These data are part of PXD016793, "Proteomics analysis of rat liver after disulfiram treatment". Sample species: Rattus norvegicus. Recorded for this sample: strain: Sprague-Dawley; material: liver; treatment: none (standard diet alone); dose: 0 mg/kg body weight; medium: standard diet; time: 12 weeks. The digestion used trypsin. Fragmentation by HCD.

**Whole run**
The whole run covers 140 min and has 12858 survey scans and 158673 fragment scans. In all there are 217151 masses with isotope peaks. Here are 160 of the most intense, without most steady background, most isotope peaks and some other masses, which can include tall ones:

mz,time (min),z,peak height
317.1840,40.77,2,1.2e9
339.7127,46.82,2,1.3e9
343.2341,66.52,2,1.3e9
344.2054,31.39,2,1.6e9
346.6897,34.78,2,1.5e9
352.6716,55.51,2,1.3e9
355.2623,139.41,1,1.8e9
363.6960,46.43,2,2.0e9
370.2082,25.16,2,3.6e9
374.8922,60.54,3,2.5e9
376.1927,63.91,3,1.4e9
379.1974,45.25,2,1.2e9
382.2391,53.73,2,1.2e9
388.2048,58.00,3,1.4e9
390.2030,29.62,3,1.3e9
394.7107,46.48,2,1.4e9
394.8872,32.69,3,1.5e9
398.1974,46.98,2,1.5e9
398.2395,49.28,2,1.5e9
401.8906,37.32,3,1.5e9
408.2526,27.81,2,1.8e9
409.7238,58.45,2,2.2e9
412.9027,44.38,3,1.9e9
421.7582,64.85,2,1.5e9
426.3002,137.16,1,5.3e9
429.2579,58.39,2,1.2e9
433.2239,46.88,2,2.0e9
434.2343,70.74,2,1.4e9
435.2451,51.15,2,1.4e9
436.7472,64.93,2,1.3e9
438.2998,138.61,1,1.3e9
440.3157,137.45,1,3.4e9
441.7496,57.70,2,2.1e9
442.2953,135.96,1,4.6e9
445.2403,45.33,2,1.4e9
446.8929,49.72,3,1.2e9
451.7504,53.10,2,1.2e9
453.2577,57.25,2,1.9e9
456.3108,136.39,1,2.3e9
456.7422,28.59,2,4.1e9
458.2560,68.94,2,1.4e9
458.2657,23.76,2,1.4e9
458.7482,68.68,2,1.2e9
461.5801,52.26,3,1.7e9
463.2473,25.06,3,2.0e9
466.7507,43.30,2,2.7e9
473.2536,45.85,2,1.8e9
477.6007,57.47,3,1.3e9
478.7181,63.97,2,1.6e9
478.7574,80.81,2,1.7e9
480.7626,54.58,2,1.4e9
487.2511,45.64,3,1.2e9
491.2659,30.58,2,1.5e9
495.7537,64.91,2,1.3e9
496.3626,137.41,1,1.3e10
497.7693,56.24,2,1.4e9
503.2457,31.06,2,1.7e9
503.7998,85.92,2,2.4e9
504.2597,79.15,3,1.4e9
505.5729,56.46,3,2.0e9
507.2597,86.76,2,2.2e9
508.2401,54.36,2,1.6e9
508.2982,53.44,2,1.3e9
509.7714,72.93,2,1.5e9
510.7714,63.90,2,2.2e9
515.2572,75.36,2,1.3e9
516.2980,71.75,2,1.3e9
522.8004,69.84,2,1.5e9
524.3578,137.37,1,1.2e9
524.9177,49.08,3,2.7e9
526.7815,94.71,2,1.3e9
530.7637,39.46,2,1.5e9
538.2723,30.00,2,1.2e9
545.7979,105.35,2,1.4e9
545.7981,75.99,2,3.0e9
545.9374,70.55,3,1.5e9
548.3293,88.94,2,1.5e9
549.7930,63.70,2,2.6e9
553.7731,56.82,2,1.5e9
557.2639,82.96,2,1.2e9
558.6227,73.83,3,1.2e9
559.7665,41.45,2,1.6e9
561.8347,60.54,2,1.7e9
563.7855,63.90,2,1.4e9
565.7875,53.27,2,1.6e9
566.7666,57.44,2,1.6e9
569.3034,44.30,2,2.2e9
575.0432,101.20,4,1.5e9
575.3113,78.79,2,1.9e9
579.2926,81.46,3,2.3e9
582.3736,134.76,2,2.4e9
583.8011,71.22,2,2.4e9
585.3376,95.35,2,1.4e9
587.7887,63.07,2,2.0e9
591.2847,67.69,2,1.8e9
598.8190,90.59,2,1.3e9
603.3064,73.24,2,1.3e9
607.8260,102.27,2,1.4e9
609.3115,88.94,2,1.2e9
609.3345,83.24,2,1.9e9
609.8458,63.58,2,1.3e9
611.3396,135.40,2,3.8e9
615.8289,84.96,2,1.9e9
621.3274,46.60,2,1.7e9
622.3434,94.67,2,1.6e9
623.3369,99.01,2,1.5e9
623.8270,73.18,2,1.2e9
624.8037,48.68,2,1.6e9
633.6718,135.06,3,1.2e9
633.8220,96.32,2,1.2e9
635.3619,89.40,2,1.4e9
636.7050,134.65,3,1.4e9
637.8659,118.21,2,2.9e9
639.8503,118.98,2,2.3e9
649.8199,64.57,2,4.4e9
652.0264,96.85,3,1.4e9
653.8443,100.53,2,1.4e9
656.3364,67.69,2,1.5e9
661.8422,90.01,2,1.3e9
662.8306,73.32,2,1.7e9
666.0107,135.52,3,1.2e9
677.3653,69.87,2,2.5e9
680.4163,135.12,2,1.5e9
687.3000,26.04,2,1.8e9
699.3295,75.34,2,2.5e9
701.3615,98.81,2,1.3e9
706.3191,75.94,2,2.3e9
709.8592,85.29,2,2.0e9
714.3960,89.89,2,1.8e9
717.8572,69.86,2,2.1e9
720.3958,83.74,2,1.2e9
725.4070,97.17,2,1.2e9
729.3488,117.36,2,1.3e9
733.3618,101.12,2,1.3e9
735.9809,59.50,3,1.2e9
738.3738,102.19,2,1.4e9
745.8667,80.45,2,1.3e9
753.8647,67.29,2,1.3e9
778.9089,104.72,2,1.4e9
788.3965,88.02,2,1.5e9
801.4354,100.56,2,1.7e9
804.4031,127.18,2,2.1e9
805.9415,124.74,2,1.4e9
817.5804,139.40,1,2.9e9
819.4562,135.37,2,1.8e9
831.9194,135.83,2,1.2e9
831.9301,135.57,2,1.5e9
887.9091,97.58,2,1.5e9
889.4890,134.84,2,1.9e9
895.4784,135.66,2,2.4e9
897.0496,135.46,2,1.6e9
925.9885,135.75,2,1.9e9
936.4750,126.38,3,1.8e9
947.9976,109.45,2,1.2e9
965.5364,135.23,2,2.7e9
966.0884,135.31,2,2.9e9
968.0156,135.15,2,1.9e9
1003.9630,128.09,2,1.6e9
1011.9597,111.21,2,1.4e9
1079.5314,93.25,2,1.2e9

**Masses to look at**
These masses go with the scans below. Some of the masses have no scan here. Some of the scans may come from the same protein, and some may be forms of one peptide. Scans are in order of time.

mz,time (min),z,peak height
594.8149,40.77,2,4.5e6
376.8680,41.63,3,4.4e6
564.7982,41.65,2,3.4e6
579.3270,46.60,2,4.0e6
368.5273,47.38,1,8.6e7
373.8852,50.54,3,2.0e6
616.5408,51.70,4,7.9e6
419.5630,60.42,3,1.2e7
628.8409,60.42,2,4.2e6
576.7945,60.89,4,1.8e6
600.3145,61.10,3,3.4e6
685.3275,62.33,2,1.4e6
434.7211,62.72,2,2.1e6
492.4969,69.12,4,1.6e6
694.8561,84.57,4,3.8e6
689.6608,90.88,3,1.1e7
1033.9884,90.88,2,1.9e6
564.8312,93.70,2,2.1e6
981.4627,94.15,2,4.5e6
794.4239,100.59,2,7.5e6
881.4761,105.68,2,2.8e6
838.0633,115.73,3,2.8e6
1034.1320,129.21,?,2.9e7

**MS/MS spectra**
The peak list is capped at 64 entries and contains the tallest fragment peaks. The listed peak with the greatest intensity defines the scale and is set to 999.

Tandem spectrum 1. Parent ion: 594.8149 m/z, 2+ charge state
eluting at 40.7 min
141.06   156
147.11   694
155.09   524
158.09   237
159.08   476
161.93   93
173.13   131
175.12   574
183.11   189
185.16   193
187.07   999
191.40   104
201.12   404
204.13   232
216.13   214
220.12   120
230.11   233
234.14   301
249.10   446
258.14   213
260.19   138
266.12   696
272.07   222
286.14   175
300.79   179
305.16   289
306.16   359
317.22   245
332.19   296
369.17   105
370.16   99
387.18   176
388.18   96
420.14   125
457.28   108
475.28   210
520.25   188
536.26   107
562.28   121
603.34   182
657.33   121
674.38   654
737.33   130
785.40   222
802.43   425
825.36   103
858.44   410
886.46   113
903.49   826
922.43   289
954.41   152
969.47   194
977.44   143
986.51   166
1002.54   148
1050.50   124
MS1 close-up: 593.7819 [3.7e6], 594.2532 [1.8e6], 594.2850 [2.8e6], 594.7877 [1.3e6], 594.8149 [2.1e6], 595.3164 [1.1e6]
Suggested sequence: GEVTQAQNTLK - very strong
Protein: Early endosome antigen 1 (Eea1, A0A8I6AIN6)
Marked peaks:
b2+: 187.07
y8+: 903.49
y1+: 147.11
y6+: 674.38
a2+: 159.08
y7+: 802.43
y7-NH3+: 785.40
a3+: 258.14
y4+: 475.28
y5+: 603.34
b4+: 387.18
b3+: 286.14
y9+: 1002.54
y2+: 260.19
y8-NH3+: 886.46
y4-H2O+: 457.28
b4-H2O+: 369.17

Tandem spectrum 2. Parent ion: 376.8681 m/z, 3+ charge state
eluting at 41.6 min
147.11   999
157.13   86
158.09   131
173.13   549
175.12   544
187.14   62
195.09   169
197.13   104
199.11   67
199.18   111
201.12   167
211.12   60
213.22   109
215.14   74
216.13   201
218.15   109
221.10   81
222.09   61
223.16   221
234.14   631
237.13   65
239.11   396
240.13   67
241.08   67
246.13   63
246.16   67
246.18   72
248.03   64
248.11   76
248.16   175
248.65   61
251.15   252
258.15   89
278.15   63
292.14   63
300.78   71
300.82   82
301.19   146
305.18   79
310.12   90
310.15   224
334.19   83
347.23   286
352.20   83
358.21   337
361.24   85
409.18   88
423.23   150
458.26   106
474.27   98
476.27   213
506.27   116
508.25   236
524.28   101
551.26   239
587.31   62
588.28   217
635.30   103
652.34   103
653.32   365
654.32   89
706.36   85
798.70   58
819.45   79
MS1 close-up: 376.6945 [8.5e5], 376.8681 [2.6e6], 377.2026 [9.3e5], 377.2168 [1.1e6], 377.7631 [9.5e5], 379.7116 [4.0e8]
Suggested sequence: ATHLTEELSK - very strong
Protein: Early endosome antigen 1 (Eea1, A0A8I6AIN6)
Marked peaks:
y1+: 147.11
y2+: 234.14
b6+: 653.32
y3+: 347.23
b3+: 310.15
y5-NH3+: 588.28
y4+: 476.27
y2-H2O+: 216.13
b4+: 423.23
b5-H2O+: 506.27
y4-H2O+: 458.26
b6-H2O+: 635.30
b5+: 524.28
y6+: 706.36
internal THL-H2O: 334.19
internal THL: 352.20
y7+: 819.45
b3-H2O+: 292.14
y5-H2O+: 587.31

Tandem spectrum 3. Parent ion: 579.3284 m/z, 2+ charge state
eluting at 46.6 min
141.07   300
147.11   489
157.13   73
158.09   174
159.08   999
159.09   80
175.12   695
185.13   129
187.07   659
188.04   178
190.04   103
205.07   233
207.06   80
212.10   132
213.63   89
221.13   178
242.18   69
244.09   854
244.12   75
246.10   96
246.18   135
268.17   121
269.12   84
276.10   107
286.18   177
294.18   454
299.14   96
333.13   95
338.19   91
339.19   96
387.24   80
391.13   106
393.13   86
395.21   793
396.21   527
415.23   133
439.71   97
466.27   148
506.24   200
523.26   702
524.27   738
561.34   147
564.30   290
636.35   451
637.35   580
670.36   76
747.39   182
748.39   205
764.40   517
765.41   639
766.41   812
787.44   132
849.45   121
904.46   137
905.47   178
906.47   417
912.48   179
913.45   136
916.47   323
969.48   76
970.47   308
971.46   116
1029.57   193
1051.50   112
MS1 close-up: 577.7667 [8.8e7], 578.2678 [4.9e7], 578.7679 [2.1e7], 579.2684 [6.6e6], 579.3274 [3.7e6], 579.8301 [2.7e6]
Suggested sequence: KLEANNLEVK - strong
Protein: Early endosome antigen 1 (Eea1, A0A8I6AIN6)
Marked peaks:
b7-NH3+: 766.41
y1+: 147.11
y8+: 916.47
y9+: 1029.57
b8+: 912.48
y2+: 246.18
y7+: 787.44
b6+: 670.36
b2+: 242.18

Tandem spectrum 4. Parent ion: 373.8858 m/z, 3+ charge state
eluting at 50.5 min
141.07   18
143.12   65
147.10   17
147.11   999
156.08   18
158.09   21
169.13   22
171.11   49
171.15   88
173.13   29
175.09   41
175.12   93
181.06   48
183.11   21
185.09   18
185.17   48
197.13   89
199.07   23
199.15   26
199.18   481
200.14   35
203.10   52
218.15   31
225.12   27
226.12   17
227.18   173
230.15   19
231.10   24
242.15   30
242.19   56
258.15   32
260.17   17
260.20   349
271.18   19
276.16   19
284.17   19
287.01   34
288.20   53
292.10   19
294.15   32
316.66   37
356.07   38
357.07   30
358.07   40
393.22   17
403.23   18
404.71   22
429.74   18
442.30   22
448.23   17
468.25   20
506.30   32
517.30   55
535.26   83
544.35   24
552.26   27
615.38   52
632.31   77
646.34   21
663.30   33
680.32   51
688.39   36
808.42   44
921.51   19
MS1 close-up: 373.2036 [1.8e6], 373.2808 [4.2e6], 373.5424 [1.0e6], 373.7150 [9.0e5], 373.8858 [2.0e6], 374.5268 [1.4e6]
Suggested sequence: VVLKQEFEK - very strong
Protein: Early endosome antigen 1 (Eea1, A0A8I6AIN6)
Marked peaks:
y1+: 147.11
a2+: 171.15
y5+: 680.32
y6+: 808.42
y5-NH3+: 663.30
y2-H2O+: 258.15
y4+: 552.26
b2+: 199.15
y6++: 404.71
y2+: 276.16
y7+: 921.51

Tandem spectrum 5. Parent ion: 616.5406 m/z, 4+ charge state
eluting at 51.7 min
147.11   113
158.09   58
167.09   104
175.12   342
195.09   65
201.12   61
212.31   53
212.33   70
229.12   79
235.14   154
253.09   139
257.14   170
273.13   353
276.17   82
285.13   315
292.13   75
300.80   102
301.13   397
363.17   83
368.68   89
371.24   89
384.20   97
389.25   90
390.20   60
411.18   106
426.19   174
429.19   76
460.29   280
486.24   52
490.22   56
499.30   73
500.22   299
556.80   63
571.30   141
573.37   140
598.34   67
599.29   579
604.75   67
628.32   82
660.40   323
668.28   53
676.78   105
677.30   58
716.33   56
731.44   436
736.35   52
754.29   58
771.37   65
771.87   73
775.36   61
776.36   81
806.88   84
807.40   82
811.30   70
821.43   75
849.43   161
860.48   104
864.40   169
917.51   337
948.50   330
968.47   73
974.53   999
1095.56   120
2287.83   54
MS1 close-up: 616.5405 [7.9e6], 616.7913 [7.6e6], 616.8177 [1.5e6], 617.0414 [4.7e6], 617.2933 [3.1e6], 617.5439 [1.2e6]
Suggested sequence: HYQAVHDAGNDSGHGGEASLALTR - very strong
Protein: Early endosome antigen 1 (Eea1, A0A8I6AIN6)
Marked peaks:
y10+: 974.53
b5+: 599.29
y7+: 731.44
b2+: 301.13
a2+: 273.13
y1+: 175.12
y9+: 917.51
y6+: 660.40
b4+: 500.22
y4+: 460.29
b7++: 426.19
y18++: 864.40
a5+: 571.30
y5+: 573.37
internal HD: 253.09
b3-H2O+: 411.18
b13++: 676.78
internal GH-CO: 167.09
y8+: 860.48
y3+: 389.25
y3-H2O+: 371.24
b6++: 368.68
y17++: 806.88
internal YQA: 363.17
y2+: 276.17
y13++: 628.32
b3+: 429.19
internal YQ: 292.13
y16++ isotope: 771.87
b11++: 604.75
y16++: 771.37
internal GH: 195.09
internal SL: 201.12
y12+++: 390.20
y1-NH3+: 158.09
b9++: 490.22
b13-NH3++: 668.28
b6+: 736.35

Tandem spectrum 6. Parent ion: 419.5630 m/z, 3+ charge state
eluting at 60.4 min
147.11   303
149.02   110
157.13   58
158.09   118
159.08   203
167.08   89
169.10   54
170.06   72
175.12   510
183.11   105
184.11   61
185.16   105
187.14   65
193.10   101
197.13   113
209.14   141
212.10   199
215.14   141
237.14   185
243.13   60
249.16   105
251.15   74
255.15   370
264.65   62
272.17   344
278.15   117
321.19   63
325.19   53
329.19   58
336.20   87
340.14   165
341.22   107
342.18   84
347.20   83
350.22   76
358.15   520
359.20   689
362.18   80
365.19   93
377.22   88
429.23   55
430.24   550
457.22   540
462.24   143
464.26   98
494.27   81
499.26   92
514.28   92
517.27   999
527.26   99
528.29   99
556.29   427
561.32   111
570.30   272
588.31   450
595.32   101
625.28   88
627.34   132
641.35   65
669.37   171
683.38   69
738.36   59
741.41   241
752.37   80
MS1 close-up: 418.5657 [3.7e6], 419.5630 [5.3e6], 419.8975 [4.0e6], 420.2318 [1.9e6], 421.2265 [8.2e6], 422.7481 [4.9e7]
Suggested sequence: GYHVVLASASPR - very strong
Protein: Acetylserotonin O-methyltransferase-like (Asmtl, A0A8I6AKB0)
Marked peaks:
y5+: 517.27
y3+: 359.20
y4+: 430.24
b4+: 457.22
b3+: 358.15
y1+: 175.12
y6+: 588.31
b5+: 556.29
y2-NH3+: 255.15
y2+: 272.17
y6-H2O+: 570.30
internal AS: 159.08
internal HV: 237.14
b6+: 669.37
b3-H2O+: 340.14
internal HV-CO: 209.14
y1-NH3+: 158.09
a2+: 193.10
a5+: 528.29
y5-H2O+: 499.26
internal HVV: 336.20
y3-NH3+: 342.18
y7-H2O+: 683.38

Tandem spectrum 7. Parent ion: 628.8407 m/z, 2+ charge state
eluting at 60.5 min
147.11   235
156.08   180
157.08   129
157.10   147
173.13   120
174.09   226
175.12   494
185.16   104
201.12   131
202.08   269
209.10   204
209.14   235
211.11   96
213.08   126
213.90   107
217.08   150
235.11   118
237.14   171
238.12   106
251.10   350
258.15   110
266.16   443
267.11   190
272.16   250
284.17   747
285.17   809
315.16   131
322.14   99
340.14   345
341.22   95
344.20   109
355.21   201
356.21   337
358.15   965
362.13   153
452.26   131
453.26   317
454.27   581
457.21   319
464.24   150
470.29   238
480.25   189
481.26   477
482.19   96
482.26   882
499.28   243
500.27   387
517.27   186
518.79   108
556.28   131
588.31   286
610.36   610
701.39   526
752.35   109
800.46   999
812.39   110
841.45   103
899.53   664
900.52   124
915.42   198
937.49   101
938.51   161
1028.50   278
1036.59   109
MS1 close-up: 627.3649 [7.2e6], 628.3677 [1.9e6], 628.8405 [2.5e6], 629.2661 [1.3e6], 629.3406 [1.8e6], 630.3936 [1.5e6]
The same neutral mass as scan 6, at another charge and at about the same time. Shared peaks include scan 6's b3+, b4+, b5+, y1+, y5+ and y6+.
Suggested sequence: GYHVVLASASPR - very strong
Protein: Acetylserotonin O-methyltransferase-like (Asmtl, A0A8I6AKB0)
Marked peaks:
y8+: 800.46
b3+: 358.15
y9+: 899.53
y7+: 701.39
y1+: 175.12
b3-H2O+: 340.14
b4+: 457.21
y6+: 588.31
y5+: 517.27
b5+: 556.28
y10+: 1036.59
y10++: 518.79

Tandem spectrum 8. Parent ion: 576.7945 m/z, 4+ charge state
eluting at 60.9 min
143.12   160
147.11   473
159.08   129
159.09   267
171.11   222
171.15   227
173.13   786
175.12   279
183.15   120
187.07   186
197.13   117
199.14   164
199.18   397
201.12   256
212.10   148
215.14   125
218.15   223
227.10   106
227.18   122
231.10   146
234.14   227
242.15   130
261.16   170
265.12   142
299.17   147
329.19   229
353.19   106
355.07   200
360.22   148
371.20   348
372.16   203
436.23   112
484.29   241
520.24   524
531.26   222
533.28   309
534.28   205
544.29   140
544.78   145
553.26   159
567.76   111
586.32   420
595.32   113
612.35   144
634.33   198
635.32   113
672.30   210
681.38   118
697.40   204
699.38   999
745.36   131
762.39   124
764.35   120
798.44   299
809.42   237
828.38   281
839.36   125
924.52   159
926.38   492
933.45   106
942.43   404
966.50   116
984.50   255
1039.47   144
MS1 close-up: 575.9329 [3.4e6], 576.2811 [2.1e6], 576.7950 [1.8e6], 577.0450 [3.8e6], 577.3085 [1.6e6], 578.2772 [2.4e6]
Suggested sequence: EEKEQHGLQLQGEVSQLHSK - strong
Protein: Early endosome antigen 1 (Eea1, A0A8I6AIN6)
Marked peaks:
y6+: 699.38
y1+: 147.11
y3+: 371.20
y7+: 798.44
y4+: 484.29
y2+: 234.14
b9-H2O++: 531.26
internal GLQ: 299.17
a2+: 231.10
y5+: 612.35
y9-H2O+: 966.50
y5-NH3+: 595.32
internal QHGL: 436.23
b8-H2O+: 933.45
y3-H2O+: 353.19

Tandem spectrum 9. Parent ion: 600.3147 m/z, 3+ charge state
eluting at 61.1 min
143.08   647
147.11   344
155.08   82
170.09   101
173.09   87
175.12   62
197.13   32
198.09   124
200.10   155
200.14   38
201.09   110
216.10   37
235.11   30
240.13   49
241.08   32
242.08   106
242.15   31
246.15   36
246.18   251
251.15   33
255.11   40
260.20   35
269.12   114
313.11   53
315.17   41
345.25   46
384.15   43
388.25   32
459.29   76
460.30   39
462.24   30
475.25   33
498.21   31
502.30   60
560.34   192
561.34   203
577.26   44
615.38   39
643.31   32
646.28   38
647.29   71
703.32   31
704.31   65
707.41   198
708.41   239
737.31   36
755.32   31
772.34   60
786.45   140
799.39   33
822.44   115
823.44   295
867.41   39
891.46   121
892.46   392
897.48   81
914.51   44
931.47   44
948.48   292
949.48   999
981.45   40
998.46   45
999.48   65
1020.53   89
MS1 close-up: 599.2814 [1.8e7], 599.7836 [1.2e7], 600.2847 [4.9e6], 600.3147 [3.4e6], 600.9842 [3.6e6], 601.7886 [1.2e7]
Suggested sequence: EKEEQQLQGNINQLK - strong
Protein: Early endosome antigen 1 (Eea1, A0A8I6AIN6)
Marked peaks:
y1+: 147.11
y7+: 786.45
y8-NH3+: 897.48
b6+: 772.34
y4+: 502.30
b2-H2O+: 240.13
y8+: 914.51
y5+: 615.38
b7-H2O+: 867.41
y2+: 260.20
y3+: 388.25
b6-NH3+: 755.32
b4-H2O+: 498.21

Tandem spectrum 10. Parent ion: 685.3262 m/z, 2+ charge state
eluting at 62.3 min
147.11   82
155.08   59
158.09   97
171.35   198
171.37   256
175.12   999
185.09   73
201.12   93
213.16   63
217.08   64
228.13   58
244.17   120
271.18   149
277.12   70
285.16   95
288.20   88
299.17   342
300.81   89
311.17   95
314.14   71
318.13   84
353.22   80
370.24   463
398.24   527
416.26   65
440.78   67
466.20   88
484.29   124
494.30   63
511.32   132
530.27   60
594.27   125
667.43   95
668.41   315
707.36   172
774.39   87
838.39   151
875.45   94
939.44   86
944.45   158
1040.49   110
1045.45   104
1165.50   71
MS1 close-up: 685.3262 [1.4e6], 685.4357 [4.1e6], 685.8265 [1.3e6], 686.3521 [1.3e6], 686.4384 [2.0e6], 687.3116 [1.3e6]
Suggested sequence: ISETTMLQSGM[+15.9949]R - very strong
Protein: Afadin (Afdn, O35889)
Marked peaks:
y1+: 175.12
y6+: 707.36
y7+: 838.39
y5+: 594.27
y9+: 1040.49
y1-NH3+: 158.09
y8-CH4SO+: 875.45
b2+: 201.12
y4+: 466.20
y7-CH4SO+: 774.39
y8+: 939.44
internal SET: 318.13
y5-CH4SO+: 530.27

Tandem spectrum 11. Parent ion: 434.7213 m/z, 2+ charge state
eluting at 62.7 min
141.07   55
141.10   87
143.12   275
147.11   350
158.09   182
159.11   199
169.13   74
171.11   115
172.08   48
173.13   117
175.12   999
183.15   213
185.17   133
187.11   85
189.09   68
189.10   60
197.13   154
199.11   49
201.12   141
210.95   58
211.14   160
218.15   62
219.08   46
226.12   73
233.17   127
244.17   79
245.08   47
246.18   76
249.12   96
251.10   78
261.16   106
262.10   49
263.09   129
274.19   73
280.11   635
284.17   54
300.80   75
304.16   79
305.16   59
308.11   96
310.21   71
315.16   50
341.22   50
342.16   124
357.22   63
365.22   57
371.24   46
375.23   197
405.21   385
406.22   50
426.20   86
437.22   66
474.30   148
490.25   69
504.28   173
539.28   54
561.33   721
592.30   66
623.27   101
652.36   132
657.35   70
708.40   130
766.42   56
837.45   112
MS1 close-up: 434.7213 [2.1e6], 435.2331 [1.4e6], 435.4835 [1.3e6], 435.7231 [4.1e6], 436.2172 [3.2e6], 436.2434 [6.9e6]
Suggested sequence: C[+57.0215]FSVTVR - very strong
Protein: Early endosome antigen 1 (Eea1, A0A8I6AIN6)
Marked peaks:
y1+: 175.12
y5+: 561.33
a2+: 280.11
y3+: 375.23
y1-NH3+: 158.09
y4+: 474.30
y6+: 708.40
b2+: 308.11
parent-NH3++: 426.20
y2+: 274.19

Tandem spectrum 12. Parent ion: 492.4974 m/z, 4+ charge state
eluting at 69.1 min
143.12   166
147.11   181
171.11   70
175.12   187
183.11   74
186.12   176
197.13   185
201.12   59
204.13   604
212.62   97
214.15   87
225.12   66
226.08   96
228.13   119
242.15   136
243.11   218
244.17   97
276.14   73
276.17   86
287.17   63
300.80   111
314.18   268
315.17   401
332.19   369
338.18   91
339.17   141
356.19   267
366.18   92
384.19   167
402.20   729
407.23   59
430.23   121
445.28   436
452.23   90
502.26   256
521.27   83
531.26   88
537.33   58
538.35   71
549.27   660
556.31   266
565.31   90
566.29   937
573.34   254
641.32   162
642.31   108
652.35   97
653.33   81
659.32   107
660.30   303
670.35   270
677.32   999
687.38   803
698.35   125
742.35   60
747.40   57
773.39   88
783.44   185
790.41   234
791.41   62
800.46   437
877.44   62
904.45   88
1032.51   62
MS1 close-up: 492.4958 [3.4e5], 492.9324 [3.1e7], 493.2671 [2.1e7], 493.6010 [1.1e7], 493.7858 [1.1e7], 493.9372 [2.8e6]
Suggested sequence: unknown
A peptide near this m/z would explain some peaks: KGTDFQLNQLQGK [z=3] - y1+ 147.11, b2+ 186.12, y2+ 204.13, b3+ 287.17, y3+ 332.19, b4+ 402.20, y4+ 445.28, b5+ 549.27, y5+ 573.34, b6+ 677.32, y6+ 687.38, b7+ 790.41, y7+ 800.46, b8+ 904.45, b9+ 1032.51

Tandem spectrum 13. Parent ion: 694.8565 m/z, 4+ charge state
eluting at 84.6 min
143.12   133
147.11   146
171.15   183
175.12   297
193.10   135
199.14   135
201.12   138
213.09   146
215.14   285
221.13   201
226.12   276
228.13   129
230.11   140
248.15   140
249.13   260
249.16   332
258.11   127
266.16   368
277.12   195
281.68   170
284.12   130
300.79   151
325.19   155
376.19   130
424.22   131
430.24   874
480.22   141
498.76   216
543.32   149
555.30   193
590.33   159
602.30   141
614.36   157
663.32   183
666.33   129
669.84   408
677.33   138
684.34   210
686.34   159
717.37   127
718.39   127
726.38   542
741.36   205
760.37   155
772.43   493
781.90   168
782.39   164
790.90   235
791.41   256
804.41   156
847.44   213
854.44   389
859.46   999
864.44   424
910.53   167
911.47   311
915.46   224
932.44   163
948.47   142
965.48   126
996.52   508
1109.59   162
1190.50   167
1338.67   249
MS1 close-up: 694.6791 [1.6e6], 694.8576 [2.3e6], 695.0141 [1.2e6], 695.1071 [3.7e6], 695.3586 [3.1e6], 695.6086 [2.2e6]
Suggested sequence: HKPGAVQETTFELGGDIHSGTALPASR - very strong
Protein: Afadin (Afdn, O35889)
Marked peaks:
y9+: 859.46
y4+: 430.24
y15++: 726.38
y10+: 996.52
y8+: 772.43
y17++: 864.44
y14++: 669.84
b2+: 266.16
y1+: 175.12
internal PGA: 226.12
y16++ isotope: 791.41
y14+: 1338.67
y16++: 790.90
y10++: 498.76
b8+: 847.44
internal FE: 277.12
y11++: 555.30
b12++: 663.32
y16-H2O++: 781.90
y16-NH3++: 782.39
y11+: 1109.59
b6+: 590.33
y6+: 614.36
internal PGAV: 325.19
y5+: 543.32
b9+: 948.47
internal GTA: 230.11
b2-H2O+: 248.15
b8++: 424.22
internal VQ: 228.13
y15-H2O++: 717.37
b7+: 718.39
internal QE: 258.11
y19++: 965.48

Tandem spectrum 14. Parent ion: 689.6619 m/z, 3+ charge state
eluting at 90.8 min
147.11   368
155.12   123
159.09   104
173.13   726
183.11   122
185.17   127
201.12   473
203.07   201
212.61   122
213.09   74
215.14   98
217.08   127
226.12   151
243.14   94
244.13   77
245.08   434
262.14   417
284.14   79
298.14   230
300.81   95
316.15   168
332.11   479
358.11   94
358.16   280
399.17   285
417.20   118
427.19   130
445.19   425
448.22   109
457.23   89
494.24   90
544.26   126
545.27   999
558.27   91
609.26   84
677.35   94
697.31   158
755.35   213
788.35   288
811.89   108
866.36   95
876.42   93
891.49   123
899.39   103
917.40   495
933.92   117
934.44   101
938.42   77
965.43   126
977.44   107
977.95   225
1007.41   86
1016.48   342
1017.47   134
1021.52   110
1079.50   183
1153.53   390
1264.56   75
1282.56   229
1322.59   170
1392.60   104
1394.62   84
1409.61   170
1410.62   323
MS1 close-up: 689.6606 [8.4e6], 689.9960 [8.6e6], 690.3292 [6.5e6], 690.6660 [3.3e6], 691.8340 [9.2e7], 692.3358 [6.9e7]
Suggested sequence: LSDELVQEHVEGGEPWDK - very strong
Protein: Acetylserotonin O-methyltransferase-like (Asmtl, A0A8I6AKB0)
Marked peaks:
y4+: 545.27
a2+: 173.13
y8+: 917.40
internal SDE: 332.11
b2+: 201.12
internal DE: 245.08
b4+: 445.19
y2+: 262.14
y10+: 1153.53
y1+: 147.11
y9+: 1016.48
y12+: 1410.62
y7+: 788.35
internal PWD: 399.17
internal DEL: 358.16
b3-H2O+: 298.14
y11+: 1282.56
y17++ isotope: 977.95
y13++: 755.35
internal SD: 203.07
b3+: 316.15
y12-NH3++: 697.31
b4-H2O+: 427.19
internal DE-CO: 217.08
b2-H2O+: 183.11
a4+: 417.20
y16++: 933.92
y3+: 448.22
y14++: 811.89
y17++: 977.44
y12-H2O+: 1392.60
imm(W): 159.09
y8-H2O+: 899.39
internal EL-CO: 215.14
internal EL: 243.14
y15++: 876.42
b5+: 558.27
internal VQEH: 494.24
internal DELV: 457.23
internal PW: 284.14
y2-H2O+: 244.13
y11-H2O+: 1264.56

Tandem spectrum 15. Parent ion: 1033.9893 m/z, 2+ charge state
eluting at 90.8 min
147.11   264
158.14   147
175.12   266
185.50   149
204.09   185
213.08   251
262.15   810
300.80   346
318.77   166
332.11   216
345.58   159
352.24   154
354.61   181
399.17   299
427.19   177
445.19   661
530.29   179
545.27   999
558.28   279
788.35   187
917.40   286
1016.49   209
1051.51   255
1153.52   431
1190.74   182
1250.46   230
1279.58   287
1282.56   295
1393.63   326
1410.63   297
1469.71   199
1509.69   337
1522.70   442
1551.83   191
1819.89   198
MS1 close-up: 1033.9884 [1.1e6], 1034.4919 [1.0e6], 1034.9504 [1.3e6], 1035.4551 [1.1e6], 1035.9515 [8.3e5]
The same neutral mass as scan 14, in a different charge state and at about the same time. Shared peaks include that scan's b5+, y1+, y4+, y7+, y8+, y10+, y11+ and y12+.
Suggested sequence: LSDELVQEHVEGGEPWDK - very strong
Protein: Acetylserotonin O-methyltransferase-like (Asmtl, A0A8I6AKB0)
Marked peaks:
y4+: 545.27
b4+: 445.19
b14+: 1522.70
y10+: 1153.52
y13+: 1509.69
internal PWD: 399.17
y12+: 1410.63
y11+: 1282.56
y8+: 917.40
b5+: 558.28
y1+: 147.11
b9+: 1051.51
internal SDE: 332.11
y7+: 788.35
b4-H2O+: 427.19

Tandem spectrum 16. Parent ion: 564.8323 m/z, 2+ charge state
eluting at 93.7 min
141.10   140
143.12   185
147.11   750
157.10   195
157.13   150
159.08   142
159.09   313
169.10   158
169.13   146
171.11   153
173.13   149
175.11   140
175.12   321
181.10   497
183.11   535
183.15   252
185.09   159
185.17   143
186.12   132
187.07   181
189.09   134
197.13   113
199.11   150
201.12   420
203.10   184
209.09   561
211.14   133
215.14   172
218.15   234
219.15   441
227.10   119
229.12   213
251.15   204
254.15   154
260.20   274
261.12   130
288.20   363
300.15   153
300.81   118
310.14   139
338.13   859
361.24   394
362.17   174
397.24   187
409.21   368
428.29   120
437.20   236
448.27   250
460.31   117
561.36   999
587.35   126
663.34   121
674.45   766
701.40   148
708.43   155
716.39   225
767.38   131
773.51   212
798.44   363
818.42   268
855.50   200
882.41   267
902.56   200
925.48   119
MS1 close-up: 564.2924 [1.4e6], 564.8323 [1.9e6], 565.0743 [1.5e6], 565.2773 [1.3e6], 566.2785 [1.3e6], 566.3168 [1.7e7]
Suggested sequence: EPEVITVTLK - very strong
Protein: Afadin (Afdn, O35889)
Marked peaks:
y5+: 561.36
b3-H2O+: 338.13
y6+: 674.45
y1+: 147.11
b2-H2O+: 209.09
y3+: 361.24
y2+: 260.20
b4-H2O+: 437.20
y7+: 773.51
y8+: 902.56
a2+: 199.11
b2+: 227.10
y4+: 460.31

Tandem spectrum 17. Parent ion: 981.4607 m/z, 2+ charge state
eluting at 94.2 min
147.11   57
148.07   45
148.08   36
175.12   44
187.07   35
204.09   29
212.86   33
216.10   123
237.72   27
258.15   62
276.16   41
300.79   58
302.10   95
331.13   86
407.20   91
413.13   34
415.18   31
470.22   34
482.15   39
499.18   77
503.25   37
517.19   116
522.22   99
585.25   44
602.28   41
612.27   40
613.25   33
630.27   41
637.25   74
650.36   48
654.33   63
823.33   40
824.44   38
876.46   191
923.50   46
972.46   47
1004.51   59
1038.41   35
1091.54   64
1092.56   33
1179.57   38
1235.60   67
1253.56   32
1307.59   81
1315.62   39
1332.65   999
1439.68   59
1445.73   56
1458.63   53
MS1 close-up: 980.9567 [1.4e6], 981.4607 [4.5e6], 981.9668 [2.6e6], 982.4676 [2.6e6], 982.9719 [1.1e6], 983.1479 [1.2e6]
Suggested sequence: SQDADLPGSSGAPENLTFR - very strong
Protein: Afadin (Afdn, O35889)
Marked peaks:
y13+: 1332.65
y7+: 876.46
b2+: 216.10
b5+: 517.19
internal DAD: 302.10
b3+: 331.13
b5-H2O+: 499.18
y12+: 1235.60
y10+: 1091.54
y9+: 1004.51
y14+: 1445.73
y5+: 650.36
parent-H2O++: 972.46
y1+: 175.12
a6+: 602.28
b6+: 630.27
b6-H2O+: 612.27
y13-NH3+: 1315.62
internal DA: 187.07
b6-NH3+: 613.25
internal DADL: 415.18

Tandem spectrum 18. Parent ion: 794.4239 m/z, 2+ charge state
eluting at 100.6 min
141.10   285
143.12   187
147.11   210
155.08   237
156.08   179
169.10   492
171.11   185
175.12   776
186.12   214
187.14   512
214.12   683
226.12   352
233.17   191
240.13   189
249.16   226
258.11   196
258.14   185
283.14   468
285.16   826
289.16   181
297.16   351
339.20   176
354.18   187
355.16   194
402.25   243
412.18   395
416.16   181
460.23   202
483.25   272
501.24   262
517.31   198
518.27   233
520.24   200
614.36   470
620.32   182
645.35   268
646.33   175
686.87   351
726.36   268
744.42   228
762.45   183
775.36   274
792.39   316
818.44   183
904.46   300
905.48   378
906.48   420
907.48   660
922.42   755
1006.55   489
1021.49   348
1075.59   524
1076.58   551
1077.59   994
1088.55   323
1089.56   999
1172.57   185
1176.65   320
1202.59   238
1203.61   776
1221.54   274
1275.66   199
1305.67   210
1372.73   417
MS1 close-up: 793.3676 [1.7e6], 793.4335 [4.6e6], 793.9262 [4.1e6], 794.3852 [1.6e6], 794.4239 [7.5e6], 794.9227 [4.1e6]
Suggested sequence: GPQEVAVYVQEIQK - very strong
Protein: Early endosome antigen 1 (Eea1, A0A8I6AIN6)
Marked peaks:
y9+: 1077.59
y7+: 907.48
y8+: 1006.55
b3+: 283.14
b4+: 412.18
y10+: 1176.65
y5+: 645.35
b2+: 155.08
y6+: 744.42
y1+: 147.11
y4+: 517.31
internal PQE: 355.16
y2-NH3+: 258.14
Likely interfering peptide: VNAVNPTVVMTPMGR [z=2] - y1+ 175.12, b2+ 214.12, b3+ 285.16, y4+ 460.23, y10+ 1088.55, y11+ 1202.59

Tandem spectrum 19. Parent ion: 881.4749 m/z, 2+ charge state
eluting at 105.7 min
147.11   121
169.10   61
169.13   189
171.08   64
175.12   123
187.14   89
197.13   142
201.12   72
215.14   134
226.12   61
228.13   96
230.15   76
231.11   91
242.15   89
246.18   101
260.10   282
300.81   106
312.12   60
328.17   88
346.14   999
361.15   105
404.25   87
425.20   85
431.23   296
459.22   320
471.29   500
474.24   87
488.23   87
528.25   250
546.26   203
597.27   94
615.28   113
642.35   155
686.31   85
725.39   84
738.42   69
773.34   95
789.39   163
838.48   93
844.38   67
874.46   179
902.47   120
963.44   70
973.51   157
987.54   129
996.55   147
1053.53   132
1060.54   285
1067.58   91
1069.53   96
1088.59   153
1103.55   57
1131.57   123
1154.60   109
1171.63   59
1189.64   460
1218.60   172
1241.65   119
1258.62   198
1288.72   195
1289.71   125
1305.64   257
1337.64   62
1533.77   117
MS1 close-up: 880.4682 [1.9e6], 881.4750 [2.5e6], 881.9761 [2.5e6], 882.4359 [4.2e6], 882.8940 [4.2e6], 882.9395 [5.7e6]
Suggested sequence: LTMQVTTLNENLGTVK - very strong
Protein: Early endosome antigen 1 (Eea1, A0A8I6AIN6)
Marked peaks:
y11+: 1189.64
y8+: 874.46
y10+: 1088.59
b2-H2O+: 197.13
b2+: 215.14
y9+: 987.54
b10+: 1131.57
y1+: 147.11
internal TMQ: 361.15
y2+: 246.18
a2+: 187.14
b3-H2O+: 328.17
y4+: 404.25
b4+: 474.24
y11-H2O+: 1171.63

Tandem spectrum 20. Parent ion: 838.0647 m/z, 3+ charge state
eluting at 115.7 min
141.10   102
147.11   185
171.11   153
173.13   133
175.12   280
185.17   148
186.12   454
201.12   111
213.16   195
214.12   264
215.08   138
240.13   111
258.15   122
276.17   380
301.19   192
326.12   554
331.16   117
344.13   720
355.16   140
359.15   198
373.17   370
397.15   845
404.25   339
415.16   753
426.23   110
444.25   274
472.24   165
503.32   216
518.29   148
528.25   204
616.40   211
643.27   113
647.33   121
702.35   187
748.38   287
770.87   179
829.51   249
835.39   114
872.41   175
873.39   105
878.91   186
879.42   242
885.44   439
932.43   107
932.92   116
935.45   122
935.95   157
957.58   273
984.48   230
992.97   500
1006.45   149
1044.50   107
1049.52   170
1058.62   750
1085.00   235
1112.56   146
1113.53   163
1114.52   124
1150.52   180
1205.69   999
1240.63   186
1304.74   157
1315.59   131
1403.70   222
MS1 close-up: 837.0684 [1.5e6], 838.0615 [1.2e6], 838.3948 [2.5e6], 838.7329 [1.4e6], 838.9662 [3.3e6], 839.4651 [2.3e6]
Suggested sequence: C[+39.9949]VTAIDLSEHYQQVHTELETR - moderate
Protein: Early endosome antigen 1 (Eea1, A0A8I6AIN6), if the peptide is right
Marked peaks:
b4-H2O+: 397.15
b4+: 415.16
b3+: 344.13
b3-H2O+: 326.12
y16++: 992.97
y7+: 885.44
y2+: 276.17
y6+: 748.38
y1+: 175.12
y11+: 1403.70
b5+: 528.25
y11++: 702.35
y14++: 878.91
y10+: 1240.63
y12++: 770.87
y17++: 1049.52
y15++ isotope: 935.95
y4+: 518.29
y9+: 1112.56
a2+: 215.08
internal VT-CO: 173.13
y15++: 935.45
y5+: 647.33
y13++: 835.39
b6+: 643.27
internal VT: 201.12

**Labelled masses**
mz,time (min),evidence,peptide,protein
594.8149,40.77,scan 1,GEVTQAQNTLK,Eea1
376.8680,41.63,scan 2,ATHLTEELSK,Eea1
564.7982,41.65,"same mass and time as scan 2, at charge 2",ATHLTEELSK,Eea1
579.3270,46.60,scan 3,KLEANNLEVK,Eea1
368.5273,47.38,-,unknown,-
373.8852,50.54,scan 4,VVLKQEFEK,Eea1
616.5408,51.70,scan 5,HYQAVHDAGNDSGHGGEASLALTR,Eea1
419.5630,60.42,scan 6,GYHVVLASASPR,Asmtl
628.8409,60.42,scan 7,GYHVVLASASPR,Asmtl
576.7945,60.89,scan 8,EEKEQHGLQLQGEVSQLHSK,Eea1
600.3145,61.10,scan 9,EKEEQQLQGNINQLK,Eea1
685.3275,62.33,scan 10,ISETTMLQSGM[+15.9949]R,Afdn
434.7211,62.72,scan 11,C[+57.0215]FSVTVR,Eea1
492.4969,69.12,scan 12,unknown,-
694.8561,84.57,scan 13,HKPGAVQETTFELGGDIHSGTALPASR,Afdn
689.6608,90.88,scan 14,LSDELVQEHVEGGEPWDK,Asmtl
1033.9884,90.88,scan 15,LSDELVQEHVEGGEPWDK,Asmtl
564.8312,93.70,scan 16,EPEVITVTLK,Afdn
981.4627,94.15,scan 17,SQDADLPGSSGAPENLTFR,Afdn
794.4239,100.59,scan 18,GPQEVAVYVQEIQK,Eea1
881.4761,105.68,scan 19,LTMQVTTLNENLGTVK,Eea1
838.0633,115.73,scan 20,C[+39.9949]VTAIDLSEHYQQVHTELETR (uncertain),"Eea1, if the peptide is right"
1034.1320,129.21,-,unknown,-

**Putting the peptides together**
- Scans 1, 2, 3, 4, 5, 8, 9, 11, 18 and 19: 10 peptides of Early endosome antigen 1 (Eea1, A0A8I6AIN6). These scans cover residues 206-229, 340-349, 426-439, 550-569, 881-890, 957-965, 1085-1095, 1098-1112, 1386-1401 and 1511-1517 of its 1558 residues. Scan 20 may belong here too.
- Scans 6, 7, 14 and 15: 2 peptides of Acetylserotonin O-methyltransferase-like (Asmtl, A0A8I6AKB0). These scans cover residues 12-23 and 192-209 of its 263 residues.
- Scans 10, 13, 16 and 17: 4 peptides of Afadin (Afdn, O35889). These scans cover residues 477-488, 524-550, 1011-1020 and 1779-1797 of its 1829 residues.